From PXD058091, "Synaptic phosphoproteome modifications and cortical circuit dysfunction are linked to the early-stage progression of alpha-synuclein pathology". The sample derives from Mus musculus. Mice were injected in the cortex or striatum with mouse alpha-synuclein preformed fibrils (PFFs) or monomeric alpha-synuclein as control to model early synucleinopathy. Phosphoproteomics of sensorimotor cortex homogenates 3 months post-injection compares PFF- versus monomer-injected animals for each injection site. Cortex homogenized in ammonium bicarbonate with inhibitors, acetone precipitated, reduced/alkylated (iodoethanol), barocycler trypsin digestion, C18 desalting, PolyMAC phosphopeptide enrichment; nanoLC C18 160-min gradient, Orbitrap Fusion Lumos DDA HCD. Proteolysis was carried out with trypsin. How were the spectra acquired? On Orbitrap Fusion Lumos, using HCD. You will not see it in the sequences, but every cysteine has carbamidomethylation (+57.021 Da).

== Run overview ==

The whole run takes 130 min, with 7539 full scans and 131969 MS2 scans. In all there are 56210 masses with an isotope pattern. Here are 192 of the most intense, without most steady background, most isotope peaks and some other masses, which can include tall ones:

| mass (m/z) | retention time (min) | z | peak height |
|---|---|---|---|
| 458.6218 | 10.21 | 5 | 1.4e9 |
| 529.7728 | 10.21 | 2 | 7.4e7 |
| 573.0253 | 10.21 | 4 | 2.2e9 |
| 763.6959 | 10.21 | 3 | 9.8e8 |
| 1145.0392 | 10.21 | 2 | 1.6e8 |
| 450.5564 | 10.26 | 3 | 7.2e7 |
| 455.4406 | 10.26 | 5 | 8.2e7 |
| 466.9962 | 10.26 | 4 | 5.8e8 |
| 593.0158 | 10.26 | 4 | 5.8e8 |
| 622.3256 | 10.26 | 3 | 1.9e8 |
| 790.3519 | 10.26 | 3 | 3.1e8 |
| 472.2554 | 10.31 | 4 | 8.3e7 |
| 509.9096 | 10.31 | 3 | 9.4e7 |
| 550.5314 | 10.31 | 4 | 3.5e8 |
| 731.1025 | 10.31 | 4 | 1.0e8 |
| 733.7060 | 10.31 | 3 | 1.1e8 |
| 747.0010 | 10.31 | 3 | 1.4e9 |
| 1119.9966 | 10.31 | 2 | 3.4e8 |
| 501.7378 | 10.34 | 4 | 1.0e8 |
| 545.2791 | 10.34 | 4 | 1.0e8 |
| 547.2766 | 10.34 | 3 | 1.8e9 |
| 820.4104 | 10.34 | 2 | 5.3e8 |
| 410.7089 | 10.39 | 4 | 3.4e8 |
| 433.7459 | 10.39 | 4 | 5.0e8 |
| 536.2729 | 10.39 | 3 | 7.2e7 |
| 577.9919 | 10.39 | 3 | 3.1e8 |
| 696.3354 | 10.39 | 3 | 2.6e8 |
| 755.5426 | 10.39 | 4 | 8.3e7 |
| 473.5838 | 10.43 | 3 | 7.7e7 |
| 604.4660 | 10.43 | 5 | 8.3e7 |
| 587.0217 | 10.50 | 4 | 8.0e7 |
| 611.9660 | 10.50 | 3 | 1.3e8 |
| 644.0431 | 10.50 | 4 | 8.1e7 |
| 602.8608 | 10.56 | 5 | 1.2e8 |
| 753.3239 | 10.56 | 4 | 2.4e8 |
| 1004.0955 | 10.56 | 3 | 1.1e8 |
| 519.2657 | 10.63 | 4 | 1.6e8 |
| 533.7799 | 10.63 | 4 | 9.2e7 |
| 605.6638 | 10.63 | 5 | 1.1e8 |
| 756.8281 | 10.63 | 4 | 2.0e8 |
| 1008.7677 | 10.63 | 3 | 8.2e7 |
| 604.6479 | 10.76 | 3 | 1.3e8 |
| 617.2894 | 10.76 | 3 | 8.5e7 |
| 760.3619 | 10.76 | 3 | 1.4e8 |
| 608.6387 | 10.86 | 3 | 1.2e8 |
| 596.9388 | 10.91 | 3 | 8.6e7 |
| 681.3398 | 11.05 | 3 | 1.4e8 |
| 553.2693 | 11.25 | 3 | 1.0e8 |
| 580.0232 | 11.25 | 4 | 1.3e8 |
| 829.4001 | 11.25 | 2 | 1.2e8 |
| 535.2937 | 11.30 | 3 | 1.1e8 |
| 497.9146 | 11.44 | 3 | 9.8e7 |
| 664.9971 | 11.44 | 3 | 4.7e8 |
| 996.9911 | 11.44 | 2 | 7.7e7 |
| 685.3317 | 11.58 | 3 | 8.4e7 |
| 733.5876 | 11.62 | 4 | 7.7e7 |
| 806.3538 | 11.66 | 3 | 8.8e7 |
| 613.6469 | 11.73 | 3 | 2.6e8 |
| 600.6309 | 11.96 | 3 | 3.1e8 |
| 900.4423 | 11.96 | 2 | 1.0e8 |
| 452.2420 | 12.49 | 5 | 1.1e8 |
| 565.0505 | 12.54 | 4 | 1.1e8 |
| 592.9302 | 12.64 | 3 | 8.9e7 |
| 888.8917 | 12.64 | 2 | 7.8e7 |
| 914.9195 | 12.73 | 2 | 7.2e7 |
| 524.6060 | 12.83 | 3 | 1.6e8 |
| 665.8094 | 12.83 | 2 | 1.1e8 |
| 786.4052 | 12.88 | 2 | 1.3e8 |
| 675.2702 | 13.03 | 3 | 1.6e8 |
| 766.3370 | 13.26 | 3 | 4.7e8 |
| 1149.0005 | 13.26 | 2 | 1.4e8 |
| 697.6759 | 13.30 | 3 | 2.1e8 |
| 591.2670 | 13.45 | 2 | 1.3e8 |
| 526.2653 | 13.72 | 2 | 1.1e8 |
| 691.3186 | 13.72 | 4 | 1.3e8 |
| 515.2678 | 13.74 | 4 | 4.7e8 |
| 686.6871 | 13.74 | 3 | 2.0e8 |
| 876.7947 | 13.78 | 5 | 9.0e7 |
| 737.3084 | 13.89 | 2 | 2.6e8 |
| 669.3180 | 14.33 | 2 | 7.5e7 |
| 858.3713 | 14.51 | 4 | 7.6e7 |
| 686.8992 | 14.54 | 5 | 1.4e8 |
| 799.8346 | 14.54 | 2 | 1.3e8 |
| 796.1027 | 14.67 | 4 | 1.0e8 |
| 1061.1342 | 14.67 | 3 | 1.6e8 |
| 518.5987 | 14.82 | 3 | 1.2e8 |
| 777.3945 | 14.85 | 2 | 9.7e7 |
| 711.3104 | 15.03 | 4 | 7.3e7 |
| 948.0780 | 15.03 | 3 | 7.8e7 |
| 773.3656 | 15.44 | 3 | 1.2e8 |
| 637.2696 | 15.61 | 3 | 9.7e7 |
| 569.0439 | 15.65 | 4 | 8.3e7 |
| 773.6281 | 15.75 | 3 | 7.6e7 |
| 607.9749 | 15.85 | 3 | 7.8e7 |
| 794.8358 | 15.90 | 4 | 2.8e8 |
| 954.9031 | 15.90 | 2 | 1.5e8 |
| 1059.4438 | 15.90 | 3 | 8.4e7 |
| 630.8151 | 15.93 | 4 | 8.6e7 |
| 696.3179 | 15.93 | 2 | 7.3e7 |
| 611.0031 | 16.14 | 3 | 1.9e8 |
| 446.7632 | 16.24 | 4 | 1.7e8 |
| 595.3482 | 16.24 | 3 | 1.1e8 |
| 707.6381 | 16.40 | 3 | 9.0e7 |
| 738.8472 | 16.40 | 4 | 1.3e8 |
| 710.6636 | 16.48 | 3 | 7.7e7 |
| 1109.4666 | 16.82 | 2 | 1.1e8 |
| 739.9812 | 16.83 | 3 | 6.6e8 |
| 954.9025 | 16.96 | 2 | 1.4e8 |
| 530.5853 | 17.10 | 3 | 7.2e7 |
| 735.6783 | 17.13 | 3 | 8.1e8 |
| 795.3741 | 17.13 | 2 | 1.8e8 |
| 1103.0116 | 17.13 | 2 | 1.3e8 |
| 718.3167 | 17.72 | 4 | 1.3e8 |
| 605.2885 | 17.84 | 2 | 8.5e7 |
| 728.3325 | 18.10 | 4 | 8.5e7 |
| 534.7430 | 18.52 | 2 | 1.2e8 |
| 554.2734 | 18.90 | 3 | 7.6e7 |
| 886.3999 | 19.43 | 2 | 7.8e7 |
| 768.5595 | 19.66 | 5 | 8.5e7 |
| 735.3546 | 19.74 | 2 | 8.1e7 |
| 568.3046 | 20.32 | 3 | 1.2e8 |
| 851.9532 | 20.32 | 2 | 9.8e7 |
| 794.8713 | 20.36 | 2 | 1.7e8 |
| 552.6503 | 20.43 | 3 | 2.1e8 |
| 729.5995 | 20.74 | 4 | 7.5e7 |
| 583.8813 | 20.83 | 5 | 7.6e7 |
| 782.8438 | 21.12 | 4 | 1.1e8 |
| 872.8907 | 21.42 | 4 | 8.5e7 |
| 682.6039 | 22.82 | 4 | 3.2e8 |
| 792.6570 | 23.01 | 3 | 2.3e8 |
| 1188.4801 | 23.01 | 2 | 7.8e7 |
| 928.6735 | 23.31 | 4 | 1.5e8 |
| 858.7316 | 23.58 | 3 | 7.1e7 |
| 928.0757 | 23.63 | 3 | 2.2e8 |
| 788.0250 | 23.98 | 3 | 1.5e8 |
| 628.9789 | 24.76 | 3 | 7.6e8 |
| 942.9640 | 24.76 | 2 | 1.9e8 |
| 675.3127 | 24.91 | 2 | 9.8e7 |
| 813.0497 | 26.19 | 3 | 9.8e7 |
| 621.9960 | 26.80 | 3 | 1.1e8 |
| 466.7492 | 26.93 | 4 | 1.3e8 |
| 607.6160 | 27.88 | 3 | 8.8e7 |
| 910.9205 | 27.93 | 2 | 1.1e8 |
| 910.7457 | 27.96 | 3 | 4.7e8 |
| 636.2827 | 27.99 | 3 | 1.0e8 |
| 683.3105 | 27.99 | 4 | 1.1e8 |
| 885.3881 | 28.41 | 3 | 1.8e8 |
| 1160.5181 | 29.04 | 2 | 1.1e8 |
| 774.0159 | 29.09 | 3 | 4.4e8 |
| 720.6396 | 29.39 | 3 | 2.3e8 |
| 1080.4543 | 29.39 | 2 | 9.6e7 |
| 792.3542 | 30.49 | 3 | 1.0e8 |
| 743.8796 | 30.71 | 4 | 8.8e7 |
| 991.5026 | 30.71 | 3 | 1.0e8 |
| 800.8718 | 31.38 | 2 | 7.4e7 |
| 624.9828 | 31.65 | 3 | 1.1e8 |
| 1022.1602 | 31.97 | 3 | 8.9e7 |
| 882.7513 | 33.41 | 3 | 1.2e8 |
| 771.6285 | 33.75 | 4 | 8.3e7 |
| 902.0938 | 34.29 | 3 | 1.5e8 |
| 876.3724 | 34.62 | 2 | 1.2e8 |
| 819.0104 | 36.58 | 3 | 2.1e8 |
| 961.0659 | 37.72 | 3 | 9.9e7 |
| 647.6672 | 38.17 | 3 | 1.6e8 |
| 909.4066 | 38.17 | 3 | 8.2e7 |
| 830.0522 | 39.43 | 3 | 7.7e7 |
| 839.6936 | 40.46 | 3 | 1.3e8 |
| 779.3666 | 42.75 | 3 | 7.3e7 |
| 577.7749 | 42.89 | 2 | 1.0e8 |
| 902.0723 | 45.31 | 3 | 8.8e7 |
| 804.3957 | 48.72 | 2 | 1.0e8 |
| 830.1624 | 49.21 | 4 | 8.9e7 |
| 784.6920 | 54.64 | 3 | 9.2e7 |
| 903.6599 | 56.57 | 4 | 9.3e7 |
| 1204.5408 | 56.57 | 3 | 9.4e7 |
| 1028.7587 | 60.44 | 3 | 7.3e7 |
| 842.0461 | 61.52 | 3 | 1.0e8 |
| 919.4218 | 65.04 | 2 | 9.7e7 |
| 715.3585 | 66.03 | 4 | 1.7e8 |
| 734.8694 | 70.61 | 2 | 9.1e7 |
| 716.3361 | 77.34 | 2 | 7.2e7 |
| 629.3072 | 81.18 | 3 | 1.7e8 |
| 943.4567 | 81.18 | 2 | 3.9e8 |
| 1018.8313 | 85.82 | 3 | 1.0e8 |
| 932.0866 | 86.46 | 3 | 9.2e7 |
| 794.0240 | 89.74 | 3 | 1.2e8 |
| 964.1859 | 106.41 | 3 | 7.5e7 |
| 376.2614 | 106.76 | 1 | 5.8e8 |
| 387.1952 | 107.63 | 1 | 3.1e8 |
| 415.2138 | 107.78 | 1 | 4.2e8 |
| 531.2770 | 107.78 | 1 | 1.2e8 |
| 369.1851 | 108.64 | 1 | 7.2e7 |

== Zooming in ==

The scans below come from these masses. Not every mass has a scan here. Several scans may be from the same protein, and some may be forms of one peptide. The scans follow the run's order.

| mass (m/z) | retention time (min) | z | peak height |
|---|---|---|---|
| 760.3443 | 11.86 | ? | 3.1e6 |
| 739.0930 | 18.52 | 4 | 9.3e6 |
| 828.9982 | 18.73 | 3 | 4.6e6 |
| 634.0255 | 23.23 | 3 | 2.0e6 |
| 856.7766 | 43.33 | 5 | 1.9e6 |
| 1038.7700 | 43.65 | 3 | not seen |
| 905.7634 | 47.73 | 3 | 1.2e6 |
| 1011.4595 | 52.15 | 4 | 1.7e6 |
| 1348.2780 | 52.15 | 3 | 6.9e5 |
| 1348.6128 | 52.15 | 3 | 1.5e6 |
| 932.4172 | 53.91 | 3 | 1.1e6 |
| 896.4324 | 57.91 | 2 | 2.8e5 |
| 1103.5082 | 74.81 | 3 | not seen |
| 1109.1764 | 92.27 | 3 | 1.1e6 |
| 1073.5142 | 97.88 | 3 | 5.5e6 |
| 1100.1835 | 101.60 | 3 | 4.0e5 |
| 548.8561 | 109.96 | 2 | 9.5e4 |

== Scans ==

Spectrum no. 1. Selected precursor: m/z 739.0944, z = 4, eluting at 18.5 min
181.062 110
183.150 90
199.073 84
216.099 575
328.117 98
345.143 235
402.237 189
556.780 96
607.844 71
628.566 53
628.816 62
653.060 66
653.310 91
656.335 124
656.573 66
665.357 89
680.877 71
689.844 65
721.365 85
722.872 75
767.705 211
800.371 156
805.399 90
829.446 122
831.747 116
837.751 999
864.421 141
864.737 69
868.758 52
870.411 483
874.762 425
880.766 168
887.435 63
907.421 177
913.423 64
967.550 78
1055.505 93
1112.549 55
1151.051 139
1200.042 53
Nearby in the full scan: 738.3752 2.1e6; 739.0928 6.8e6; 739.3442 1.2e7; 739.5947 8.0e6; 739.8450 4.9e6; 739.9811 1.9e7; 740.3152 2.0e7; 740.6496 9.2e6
Annotation: none
Top candidate: none found

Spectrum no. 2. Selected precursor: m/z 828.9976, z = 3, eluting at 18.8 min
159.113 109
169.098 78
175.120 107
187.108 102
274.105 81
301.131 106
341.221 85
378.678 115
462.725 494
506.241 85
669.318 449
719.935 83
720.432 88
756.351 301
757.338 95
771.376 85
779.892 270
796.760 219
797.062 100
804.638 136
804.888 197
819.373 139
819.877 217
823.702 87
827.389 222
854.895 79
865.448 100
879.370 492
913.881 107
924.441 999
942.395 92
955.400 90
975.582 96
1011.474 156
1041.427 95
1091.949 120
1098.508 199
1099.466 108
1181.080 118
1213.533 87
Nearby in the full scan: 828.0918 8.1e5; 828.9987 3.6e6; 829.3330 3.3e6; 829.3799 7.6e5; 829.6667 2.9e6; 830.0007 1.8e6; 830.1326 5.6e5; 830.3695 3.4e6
Annotation: y1 at 175.120, y5 at 669.318, y6 at 756.351, y6^2 at 378.678, y7 at 827.389, y8 at 924.441, y8^2 at 462.725, y9 at 1011.474, y9^2 at 506.241, y10 at 1098.508, y11 at 1213.533, y16^2 at 879.370, b2 at 187.108, y17-98^2 at 913.881, b2-18 at 169.098, a2 at 159.113, int(TGD) at 274.105
Top candidate: VSTGDTS(+79.97)PCGTEDSSPASPMHER (95%)
From: Uncharacterized protein KIAA0930 homolog (Q3UE31)

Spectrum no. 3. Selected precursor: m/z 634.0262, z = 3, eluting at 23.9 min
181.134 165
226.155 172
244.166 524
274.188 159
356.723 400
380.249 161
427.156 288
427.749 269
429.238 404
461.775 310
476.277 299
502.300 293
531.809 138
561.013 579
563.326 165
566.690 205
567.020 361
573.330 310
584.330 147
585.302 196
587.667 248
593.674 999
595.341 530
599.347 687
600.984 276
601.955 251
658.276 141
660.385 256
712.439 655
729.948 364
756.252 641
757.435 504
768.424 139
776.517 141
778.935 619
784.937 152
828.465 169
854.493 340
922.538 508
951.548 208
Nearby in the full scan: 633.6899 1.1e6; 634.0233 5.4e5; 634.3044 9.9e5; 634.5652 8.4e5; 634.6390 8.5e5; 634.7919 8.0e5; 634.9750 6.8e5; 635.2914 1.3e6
Annotation: y5 at 563.326, y6 at 660.385, y7 at 757.435, y8 at 854.493, y8^2 at 427.749, y9 at 951.548, y9^2 at 476.277, y11^2 at 573.330, b5 at 584.330
Top candidate: RRSPSPAPPPPPPPPPPR picked at isotope +3 (90%)
From: Serine/arginine repetitive matrix protein 1 (Srrm1, Q52KI8)

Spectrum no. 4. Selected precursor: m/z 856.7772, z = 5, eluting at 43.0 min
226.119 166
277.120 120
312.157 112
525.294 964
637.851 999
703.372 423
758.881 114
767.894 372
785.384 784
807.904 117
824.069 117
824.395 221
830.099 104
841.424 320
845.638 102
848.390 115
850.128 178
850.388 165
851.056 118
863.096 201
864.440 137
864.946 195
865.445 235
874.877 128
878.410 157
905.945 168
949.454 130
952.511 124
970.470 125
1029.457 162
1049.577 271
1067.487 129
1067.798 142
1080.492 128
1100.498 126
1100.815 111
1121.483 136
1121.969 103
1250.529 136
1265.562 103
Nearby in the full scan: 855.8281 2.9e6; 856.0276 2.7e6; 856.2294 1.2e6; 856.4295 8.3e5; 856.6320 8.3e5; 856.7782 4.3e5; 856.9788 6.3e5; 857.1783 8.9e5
Annotation: y9 at 1049.577, y9^2 at 525.294, y11^2 at 637.851, y12^2 at 703.372, y13^2 at 767.894, y14^2 at 841.424, y15^2 at 905.945, y16^2 at 970.470, b9 at 785.384, y13-18^2 at 758.881, b22-98^2 at 1121.483, b24-98^2 at 1250.529, int(PQ) at 226.119, int(EF) at 277.120, int(PVD) at 312.157
Top candidate: GSGEKPASAPVDDTES(+79.97)LHS(+79.97)QGEEEFEMPQPPHGHVLHR picked at isotope +1 (25%); GSGEKPASAPVDDT(+79.97)ESLHS(+79.97)QGEEEFEMPQPPHGHVLHR picked at isotope +1 (15%); GSGEKPASAPVDDT(+79.97)ES(+79.97)LHSQGEEEFEMPQPPHGHVLHR picked at isotope +1 (10%); other (50%)
The peaks do not settle the modification site.
From: TP53-binding protein 1 (Tp53bp1, P70399), if the peptide is right

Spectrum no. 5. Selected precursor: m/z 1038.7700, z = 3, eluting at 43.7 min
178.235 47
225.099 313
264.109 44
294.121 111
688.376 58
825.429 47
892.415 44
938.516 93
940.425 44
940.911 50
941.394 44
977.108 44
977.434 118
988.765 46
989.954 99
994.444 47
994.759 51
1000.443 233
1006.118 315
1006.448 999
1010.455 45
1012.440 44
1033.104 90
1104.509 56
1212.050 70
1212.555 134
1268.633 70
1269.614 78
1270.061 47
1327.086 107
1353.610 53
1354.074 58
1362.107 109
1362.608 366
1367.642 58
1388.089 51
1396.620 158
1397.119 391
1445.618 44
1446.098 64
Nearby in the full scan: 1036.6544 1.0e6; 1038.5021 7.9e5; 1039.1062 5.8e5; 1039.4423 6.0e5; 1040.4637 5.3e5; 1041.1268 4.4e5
Annotation: y6 at 688.376, y7 at 825.429, y8 at 938.516, y12 at 1268.633, y16^2 at 892.415, y21^2 at 1212.050, y24^2 at 1362.107, y25^2 at 1445.618, b2 at 225.099, y24-17^2 at 1353.610, y25-98^2 at 1396.620, b3-98 at 294.121, p-98^3 at 1006.118, p-17^3 at 1033.104, p-98^3 isotope at 1006.448, y21^2 isotope at 1212.555, y25-98^2 isotope at 1397.119
Top candidate: SHS(+79.97)ANDSEEFFREDDSGADLHNATNLR (90%)
From: Uncharacterized protein KIAA0930 homolog (Q3UE31)

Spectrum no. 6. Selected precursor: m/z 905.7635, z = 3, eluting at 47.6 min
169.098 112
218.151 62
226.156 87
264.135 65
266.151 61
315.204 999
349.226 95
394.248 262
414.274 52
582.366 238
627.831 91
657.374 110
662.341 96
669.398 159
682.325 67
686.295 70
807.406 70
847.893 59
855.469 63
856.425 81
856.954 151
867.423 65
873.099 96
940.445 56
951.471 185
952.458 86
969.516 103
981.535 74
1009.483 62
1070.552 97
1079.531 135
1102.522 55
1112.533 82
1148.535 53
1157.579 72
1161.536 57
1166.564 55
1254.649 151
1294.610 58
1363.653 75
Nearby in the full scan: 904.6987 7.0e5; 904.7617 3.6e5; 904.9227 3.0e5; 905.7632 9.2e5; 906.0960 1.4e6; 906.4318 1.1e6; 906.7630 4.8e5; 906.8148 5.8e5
Annotation: y2 at 218.151, y3 at 315.204, y4 at 414.274, y6 at 582.366, y7 at 669.398, y8 at 855.469, y9 at 969.516, y10 at 1070.552, y11 at 1157.579, y12 at 1254.649, y12^2 at 627.831, y21^2 at 1161.536, b2 at 226.156, b4 at 394.248, b9 at 951.471, b10 at 1079.531, b11 at 1166.564, b12 at 1294.610, y13-98^2 at 662.341, y21-98^2 at 1112.533, b7-98 at 657.374, b10-98 at 981.535, b11-18 at 1148.535, b13-98 at 1363.653, b13-98^2 at 682.325, b21-98^2 at 1102.522, p-98^3 at 873.099, int(PA) at 169.098, int(PPA) at 266.151, int(PPS(+79.97)PVQ) at 686.295
Top candidate: KPPAPPS(+79.97)PVQSQS(+79.97)PSTNWSPAVPAK (95%)
From: Serine/arginine repetitive matrix protein 1 (Srrm1, Q52KI8)

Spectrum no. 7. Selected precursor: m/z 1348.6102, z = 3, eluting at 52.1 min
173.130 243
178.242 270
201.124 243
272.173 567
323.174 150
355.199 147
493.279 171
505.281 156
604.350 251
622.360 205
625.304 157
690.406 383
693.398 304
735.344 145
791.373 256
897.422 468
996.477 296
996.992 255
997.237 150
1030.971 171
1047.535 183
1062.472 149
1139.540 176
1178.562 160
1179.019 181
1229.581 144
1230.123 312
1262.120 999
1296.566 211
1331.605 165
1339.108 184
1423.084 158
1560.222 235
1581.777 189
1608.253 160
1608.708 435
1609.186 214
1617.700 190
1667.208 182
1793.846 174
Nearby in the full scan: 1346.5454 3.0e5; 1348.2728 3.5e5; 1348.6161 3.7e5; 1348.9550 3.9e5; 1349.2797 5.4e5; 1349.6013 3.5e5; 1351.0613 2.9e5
Annotation: y2 at 272.173, y6 at 690.406, y17 at 1793.846, y17^2 at 897.422, y19^2 at 996.477, y22^2 at 1179.019, b2 at 201.124, b8 at 791.373, y20-98^2 at 1030.971, y32-18^2 at 1617.700, b7-98 at 622.360, b8-98 at 693.398, a2 at 173.130
Top candidate: TVVGPS(+79.97)VAPGNTAPSPSSPTS(+79.97)PTPDGTASSEMNNPHAIPR picked at isotope +1 (45%); TVVGPSVAPGNTAPS(+79.97)PSSPTS(+79.97)PTPDGTASSEMNNPHAIPR picked at isotope +1 (15%); TVVGPSVAPGNTAPSPSS(+79.97)PTS(+79.97)PTPDGTASSEMNNPHAIPR picked at isotope +1 (10%); other (30%)
The peaks do not settle the modification site.
From: Protein numb homolog (Numb, Q9QZS3), if the peptide is right

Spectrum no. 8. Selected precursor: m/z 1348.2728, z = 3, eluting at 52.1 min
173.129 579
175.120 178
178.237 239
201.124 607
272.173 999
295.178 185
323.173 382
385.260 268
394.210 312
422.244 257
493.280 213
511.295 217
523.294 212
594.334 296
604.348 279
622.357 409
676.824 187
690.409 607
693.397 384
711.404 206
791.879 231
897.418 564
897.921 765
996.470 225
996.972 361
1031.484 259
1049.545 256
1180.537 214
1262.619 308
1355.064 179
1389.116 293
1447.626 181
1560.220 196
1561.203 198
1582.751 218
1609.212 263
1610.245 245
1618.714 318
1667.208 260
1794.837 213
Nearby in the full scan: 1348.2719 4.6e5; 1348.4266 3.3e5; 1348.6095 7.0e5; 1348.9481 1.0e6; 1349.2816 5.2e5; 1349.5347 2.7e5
Annotation: y1 at 175.120, y2 at 272.173, y3 at 385.260, y6 at 690.409, y9 at 1049.545, y12^2 at 676.824, y17^2 at 897.418, y19^2 at 996.470, b2 at 201.124, b8 at 711.404, y20-17^2 at 1031.484, b6-18 at 523.294, b7-18 at 622.357, b8-18 at 693.397, a2 at 173.129, y17^2 isotope at 897.921, y19^2 isotope at 996.972
Top candidate: TVVGPSVAPGNTAPS(+79.97)PSS(+79.97)PTSPTPDGTASSEMNNPHAIPR (20%); TVVGPSVAPGNTAPS(+79.97)PSSPTS(+79.97)PTPDGTASSEMNNPHAIPR (20%); TVVGPSVAPGNTAPSPSS(+79.97)PTS(+79.97)PTPDGTASSEMNNPHAIPR (10%); TVVGPSVAPGNTAPS(+79.97)PS(+79.97)SPTSPTPDGTASSEMNNPHAIPR (5%); other (45%)
The peaks do not settle the modification site.
From: Protein numb homolog (Numb, Q9QZS3), if the peptide is right

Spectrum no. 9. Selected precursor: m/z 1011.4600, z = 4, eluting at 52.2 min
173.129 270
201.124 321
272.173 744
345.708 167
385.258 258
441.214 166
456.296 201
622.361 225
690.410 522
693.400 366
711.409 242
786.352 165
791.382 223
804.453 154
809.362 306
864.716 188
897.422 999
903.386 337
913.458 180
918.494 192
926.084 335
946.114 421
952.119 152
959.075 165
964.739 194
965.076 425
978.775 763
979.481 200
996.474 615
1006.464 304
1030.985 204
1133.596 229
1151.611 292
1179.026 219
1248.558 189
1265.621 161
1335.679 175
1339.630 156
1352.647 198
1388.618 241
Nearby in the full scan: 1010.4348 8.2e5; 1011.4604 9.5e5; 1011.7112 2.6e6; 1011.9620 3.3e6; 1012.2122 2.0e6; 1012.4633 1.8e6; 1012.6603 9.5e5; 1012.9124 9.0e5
Annotation: y2 at 272.173, y3 at 385.258, y4 at 456.296, y6 at 690.410, y6^2 at 345.708, y7 at 804.453, y8 at 918.494, y11 at 1265.621, y12 at 1352.647, y15^2 at 791.382, y17^2 at 897.422, y19^2 at 996.474, y22^2 at 1179.026, y22^3 at 786.352, y25^3 at 903.386, y27^3 at 964.739, y37^3 at 1248.558, b2 at 201.124, b8 at 711.409, b13 at 1151.611, y20-98^2 at 1030.985, b7-18 at 622.361, b8-18 at 693.400, b13-18 at 1133.596, a2 at 173.129, int(PGNTA) at 441.214, y27^3 isotope at 965.076
Top candidate: TVVGPSVAPGNTAPSPSS(+79.97)PTS(+79.97)PTPDGTASSEMNNPHAIPR (40%); TVVGPSVAPGNTAPS(+79.97)PSSPTS(+79.97)PTPDGTASSEMNNPHAIPR (35%); TVVGPSVAPGNTAPSPS(+79.97)SPTS(+79.97)PTPDGTASSEMNNPHAIPR (10%); other (15%)
The peaks do not settle the modification site.
From: Protein numb homolog (Numb, Q9QZS3)

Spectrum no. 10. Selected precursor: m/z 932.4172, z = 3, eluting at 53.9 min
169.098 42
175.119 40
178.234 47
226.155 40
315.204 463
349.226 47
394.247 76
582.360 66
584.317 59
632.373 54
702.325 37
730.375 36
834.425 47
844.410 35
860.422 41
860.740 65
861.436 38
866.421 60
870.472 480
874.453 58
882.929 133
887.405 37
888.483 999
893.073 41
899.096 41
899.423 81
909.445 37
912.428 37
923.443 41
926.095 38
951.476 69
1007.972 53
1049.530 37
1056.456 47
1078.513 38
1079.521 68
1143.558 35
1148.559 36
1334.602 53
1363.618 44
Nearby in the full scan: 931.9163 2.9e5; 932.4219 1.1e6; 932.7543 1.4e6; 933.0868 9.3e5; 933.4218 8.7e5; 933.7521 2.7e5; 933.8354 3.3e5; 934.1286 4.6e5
Against scan 6, this peptide measures about 79.96 Da heavier. Recurring here: that scan's b2, b4, b9, b10, y3 and y6. Moved by the same mass: scan 6's y12 to 1334.602.
Annotation: y3 at 315.204, y6 at 582.360, y12 at 1334.602, b2 at 226.155, b4 at 394.247, b9 at 951.476, b10 at 1079.521, y13-98^2 at 702.325, y17-98^2 at 923.443, b11-18 at 1148.559, b13-98 at 1363.618
Top candidate: KPPAPPS(+79.97)PVQSQS(+79.97)PSTNWS(+79.97)PAVPAK (70%); other (30%)
From: Serine/arginine repetitive matrix protein 1 (Srrm1, Q52KI8), if the peptide is right

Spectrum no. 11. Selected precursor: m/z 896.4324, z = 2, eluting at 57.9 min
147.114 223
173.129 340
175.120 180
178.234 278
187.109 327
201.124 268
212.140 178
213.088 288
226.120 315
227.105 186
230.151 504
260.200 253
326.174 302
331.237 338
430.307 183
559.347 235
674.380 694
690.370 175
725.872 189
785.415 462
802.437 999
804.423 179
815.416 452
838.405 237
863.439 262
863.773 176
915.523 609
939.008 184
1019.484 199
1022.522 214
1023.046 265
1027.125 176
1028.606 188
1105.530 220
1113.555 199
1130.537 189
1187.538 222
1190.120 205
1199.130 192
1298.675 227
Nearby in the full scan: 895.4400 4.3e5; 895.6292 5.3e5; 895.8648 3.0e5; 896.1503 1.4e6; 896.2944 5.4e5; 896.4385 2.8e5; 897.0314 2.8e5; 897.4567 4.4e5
Annotation: y1 at 147.114, y2 at 260.200, y9-64 at 1022.522, a2 at 187.109
Top candidate: DVAEKYFQESM(+15.99)TSIK (50%); other (50%)
From: Tetratricopeptide repeat protein 23 (Ttc23, Q8CHY7), if the peptide is right

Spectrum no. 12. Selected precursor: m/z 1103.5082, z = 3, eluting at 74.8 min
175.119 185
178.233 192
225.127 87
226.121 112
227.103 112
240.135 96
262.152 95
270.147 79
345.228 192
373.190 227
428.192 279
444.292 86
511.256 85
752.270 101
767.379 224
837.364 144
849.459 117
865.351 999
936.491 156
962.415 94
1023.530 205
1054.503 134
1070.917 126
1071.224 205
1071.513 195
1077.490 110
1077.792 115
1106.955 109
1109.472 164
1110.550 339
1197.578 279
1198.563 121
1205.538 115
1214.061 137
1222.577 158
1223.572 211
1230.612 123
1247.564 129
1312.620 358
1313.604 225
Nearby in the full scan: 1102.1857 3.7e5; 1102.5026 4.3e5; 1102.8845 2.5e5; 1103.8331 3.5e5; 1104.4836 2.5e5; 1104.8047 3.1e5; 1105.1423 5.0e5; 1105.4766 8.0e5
Annotation: y1 at 175.119, y3 at 345.228, y4 at 444.292, y8 at 849.459, y9 at 936.491, y10 at 1023.530, y11 at 1110.550, y12 at 1197.578, y13 at 1312.620, y25^2 at 1222.577, b6 at 752.270, b7 at 865.351, b8 at 962.415, b9 at 1109.472, y25-17^2 at 1214.061, b4-98 at 428.192, b7-98 at 767.379, int(PE) at 227.103, int(PFQ) at 373.190
Top candidate: RSDS(+79.97)PEIPFQAATGSSDGLDSSSSGNSFVGLR (75%); RS(+79.97)DSPEIPFQAATGSSDGLDSSSSGNSFVGLR (15%)
The peaks do not settle the modification site.
From: TP53-binding protein 1 (Tp53bp1, P70399)

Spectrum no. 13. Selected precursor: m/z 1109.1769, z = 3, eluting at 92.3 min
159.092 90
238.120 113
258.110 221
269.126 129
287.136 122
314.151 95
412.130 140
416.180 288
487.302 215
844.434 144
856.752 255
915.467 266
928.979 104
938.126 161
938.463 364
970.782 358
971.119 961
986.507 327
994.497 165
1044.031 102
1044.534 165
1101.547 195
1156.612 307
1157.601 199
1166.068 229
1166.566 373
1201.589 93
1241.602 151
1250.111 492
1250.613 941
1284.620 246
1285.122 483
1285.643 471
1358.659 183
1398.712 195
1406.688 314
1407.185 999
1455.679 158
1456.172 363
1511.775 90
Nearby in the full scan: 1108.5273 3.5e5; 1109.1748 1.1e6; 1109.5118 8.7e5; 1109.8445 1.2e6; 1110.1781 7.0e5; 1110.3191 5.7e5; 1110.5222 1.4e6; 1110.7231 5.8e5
Annotation: y4 at 487.302, y7 at 844.434, y8 at 915.467, y9 at 986.507, y11 at 1156.612, y17^2 at 928.979, y18^2 at 994.497, y19^2 at 1044.031, y20^2 at 1101.547, y21^2 at 1166.068, y22^2 at 1201.589, y23^2 at 1250.111, y26^2 at 1455.679, b3 at 287.136, b4 at 416.180, y23-17^2 at 1241.602, y24-98^2 at 1284.620, y26-98^2 at 1406.688, b3-18 at 269.126, int(QE) at 258.110, int(PFS(+79.97)) at 412.130, y19^2 isotope at 1044.534, y21^2 isotope at 1166.566, y23^2 isotope at 1250.613, y24-98^2 isotope at 1285.122, y26-98^2 isotope at 1407.185, y26^2 isotope at 1456.172
Top candidate: ASQEPFS(+79.97)PAEDVMETDLLEGLAANQDRPSK (99%)
From: TP53-binding protein 1 (Tp53bp1, P70399)

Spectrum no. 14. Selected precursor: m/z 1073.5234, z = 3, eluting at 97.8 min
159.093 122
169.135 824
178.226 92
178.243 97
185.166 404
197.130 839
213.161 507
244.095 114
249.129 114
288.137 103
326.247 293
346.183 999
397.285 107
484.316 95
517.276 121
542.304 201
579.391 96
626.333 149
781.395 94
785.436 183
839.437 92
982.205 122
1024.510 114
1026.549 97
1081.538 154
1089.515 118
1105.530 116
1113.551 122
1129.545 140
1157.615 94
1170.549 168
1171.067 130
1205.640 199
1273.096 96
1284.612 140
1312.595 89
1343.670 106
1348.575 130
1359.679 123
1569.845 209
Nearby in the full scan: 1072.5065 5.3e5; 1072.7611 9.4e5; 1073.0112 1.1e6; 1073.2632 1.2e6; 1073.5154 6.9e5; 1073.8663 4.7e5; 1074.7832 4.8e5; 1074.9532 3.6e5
Annotation: y9 at 839.437, y12 at 1024.510, y13 at 1081.538, y26^2 at 1205.640
Top candidate: (+42.01)-MEEPLS(+79.97)PPPESGLLSPLLQGGGAAAAPEPGAR (50%); (+42.01)-MEEPLSPPPESGLLS(+79.97)PLLQGGGAAAAPEPGAR (5%); other (45%)
The peaks do not settle the modification site.
From: Inosine-5'-monophosphate dehydrogenase (Impdh1, F7DEU6), if the peptide is right

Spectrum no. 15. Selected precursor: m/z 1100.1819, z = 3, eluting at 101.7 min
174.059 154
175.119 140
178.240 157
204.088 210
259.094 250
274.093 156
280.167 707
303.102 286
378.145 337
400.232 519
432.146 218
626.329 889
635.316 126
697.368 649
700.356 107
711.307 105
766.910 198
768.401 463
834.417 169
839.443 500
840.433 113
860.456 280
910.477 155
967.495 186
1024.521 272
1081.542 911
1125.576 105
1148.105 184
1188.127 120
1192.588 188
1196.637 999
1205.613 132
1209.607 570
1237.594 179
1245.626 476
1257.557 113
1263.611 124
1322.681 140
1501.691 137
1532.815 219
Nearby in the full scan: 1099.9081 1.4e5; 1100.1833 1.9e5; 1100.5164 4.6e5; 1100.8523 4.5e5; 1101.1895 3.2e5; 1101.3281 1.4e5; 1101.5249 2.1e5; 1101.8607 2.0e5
Annotation: y1 at 175.119, y4 at 400.232, y6 at 626.329, y7 at 697.368, y8 at 768.401, y9 at 839.443, y10 at 910.477, y11 at 967.495, y12 at 1024.521, y13 at 1081.542, y14 at 1209.607, y15 at 1322.681, y17 at 1532.815, y17^2 at 766.910, y26^2 at 1245.626, b1 at 174.059, b2 at 303.102, b3 at 432.146, y14-17 at 1192.588, y25-98^2 at 1148.105, y26-98^2 at 1196.637, b6-98 at 711.307, int(EE) at 259.094, int(PLS(+79.97)) at 378.145
Top candidate: (+42.01)-MEEPLS(+79.97)PPPESGLLS(+79.97)PLLQGGGAAAAPEPGAR (80%); (+42.01)-MEEPLS(+79.97)PPPES(+79.97)GLLSPLLQGGGAAAAPEPGAR (15%)
The peaks do not settle the modification site.
From: Inosine-5'-monophosphate dehydrogenase (Impdh1, F7DEU6)

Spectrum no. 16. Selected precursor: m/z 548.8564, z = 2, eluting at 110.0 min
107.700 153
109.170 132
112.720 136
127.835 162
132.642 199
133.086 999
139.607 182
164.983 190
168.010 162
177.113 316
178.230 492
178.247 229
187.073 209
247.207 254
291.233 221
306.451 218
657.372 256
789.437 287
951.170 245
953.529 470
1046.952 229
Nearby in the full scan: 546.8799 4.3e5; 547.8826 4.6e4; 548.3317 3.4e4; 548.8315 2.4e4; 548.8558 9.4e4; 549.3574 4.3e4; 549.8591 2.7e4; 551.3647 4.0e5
Annotation: none
Top candidate: none found

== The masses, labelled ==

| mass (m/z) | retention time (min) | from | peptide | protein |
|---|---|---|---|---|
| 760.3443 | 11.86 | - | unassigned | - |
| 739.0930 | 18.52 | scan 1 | unassigned | - |
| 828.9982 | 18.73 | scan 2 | VSTGDTS(+79.97)PCGTEDSSPASPMHER | Uncharacterized protein KIAA0930 homolog (Q3UE31) |
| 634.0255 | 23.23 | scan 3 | RRSPSPAPPPPPPPPPPR picked at isotope +3 | Srrm1 |
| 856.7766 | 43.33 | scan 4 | GSGEKPASAPVDDTES(+79.97)LHS(+79.97)QGEEEFEMPQPPHGHVLHR picked at isotope +1 (only a guess) | Tp53bp1, if the peptide is right |
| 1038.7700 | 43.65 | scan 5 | SHS(+79.97)ANDSEEFFREDDSGADLHNATNLR | Uncharacterized protein KIAA0930 homolog (Q3UE31) |
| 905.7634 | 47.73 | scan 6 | KPPAPPS(+79.97)PVQSQS(+79.97)PSTNWSPAVPAK | Srrm1 |
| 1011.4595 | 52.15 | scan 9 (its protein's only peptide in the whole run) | TVVGPSVAPGNTAPSPSS(+79.97)PTS(+79.97)PTPDGTASSEMNNPHAIPR (site uncertain) | Numb (rests on one peptide) |
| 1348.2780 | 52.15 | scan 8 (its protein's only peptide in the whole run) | TVVGPSVAPGNTAPS(+79.97)PSS(+79.97)PTSPTPDGTASSEMNNPHAIPR (only a guess) | Numb, if the peptide is right (rests on one peptide) |
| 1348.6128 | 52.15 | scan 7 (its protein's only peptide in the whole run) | TVVGPS(+79.97)VAPGNTAPSPSSPTS(+79.97)PTPDGTASSEMNNPHAIPR picked at isotope +1 (only a guess) | Numb, if the peptide is right (rests on one peptide) |
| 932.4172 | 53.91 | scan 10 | KPPAPPS(+79.97)PVQSQS(+79.97)PSTNWS(+79.97)PAVPAK (uncertain) | Srrm1, if the peptide is right |
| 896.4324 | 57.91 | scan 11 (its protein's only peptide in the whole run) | DVAEKYFQESM(+15.99)TSIK (uncertain) | Ttc23, if the peptide is right (rests on one peptide) |
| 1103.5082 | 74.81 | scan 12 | RSDS(+79.97)PEIPFQAATGSSDGLDSSSSGNSFVGLR (site uncertain) | Tp53bp1 |
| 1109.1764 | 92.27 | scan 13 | ASQEPFS(+79.97)PAEDVMETDLLEGLAANQDRPSK | Tp53bp1 |
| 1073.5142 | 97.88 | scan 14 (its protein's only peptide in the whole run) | (+42.01)-MEEPLS(+79.97)PPPESGLLSPLLQGGGAAAAPEPGAR (uncertain) | Impdh1, if the peptide is right (rests on one peptide) |
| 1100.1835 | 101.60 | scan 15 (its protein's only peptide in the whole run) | (+42.01)-MEEPLS(+79.97)PPPESGLLS(+79.97)PLLQGGGAAAAPEPGAR (site uncertain) | Impdh1 (rests on one peptide) |
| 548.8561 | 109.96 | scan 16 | unassigned | - |

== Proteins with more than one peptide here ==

- Scans 2 and 5: 2 peptides of Uncharacterized protein KIAA0930 homolog (Q3UE31). These scans cover residues 262-284 and 322-348 of its 404 residues.
- Scans 3 and 6: 2 peptides of Serine/arginine repetitive matrix protein 1 (Srrm1, Q52KI8). These scans cover residues 570-587 and 804-828 of its 946 residues. Scan 10 may belong here too.
- Scans 12 and 13: 2 peptides of TP53-binding protein 1 (Tp53bp1, P70399). These scans cover residues 1109-1138 and 1456-1487 of its 1969 residues. Scan 4 may belong here too.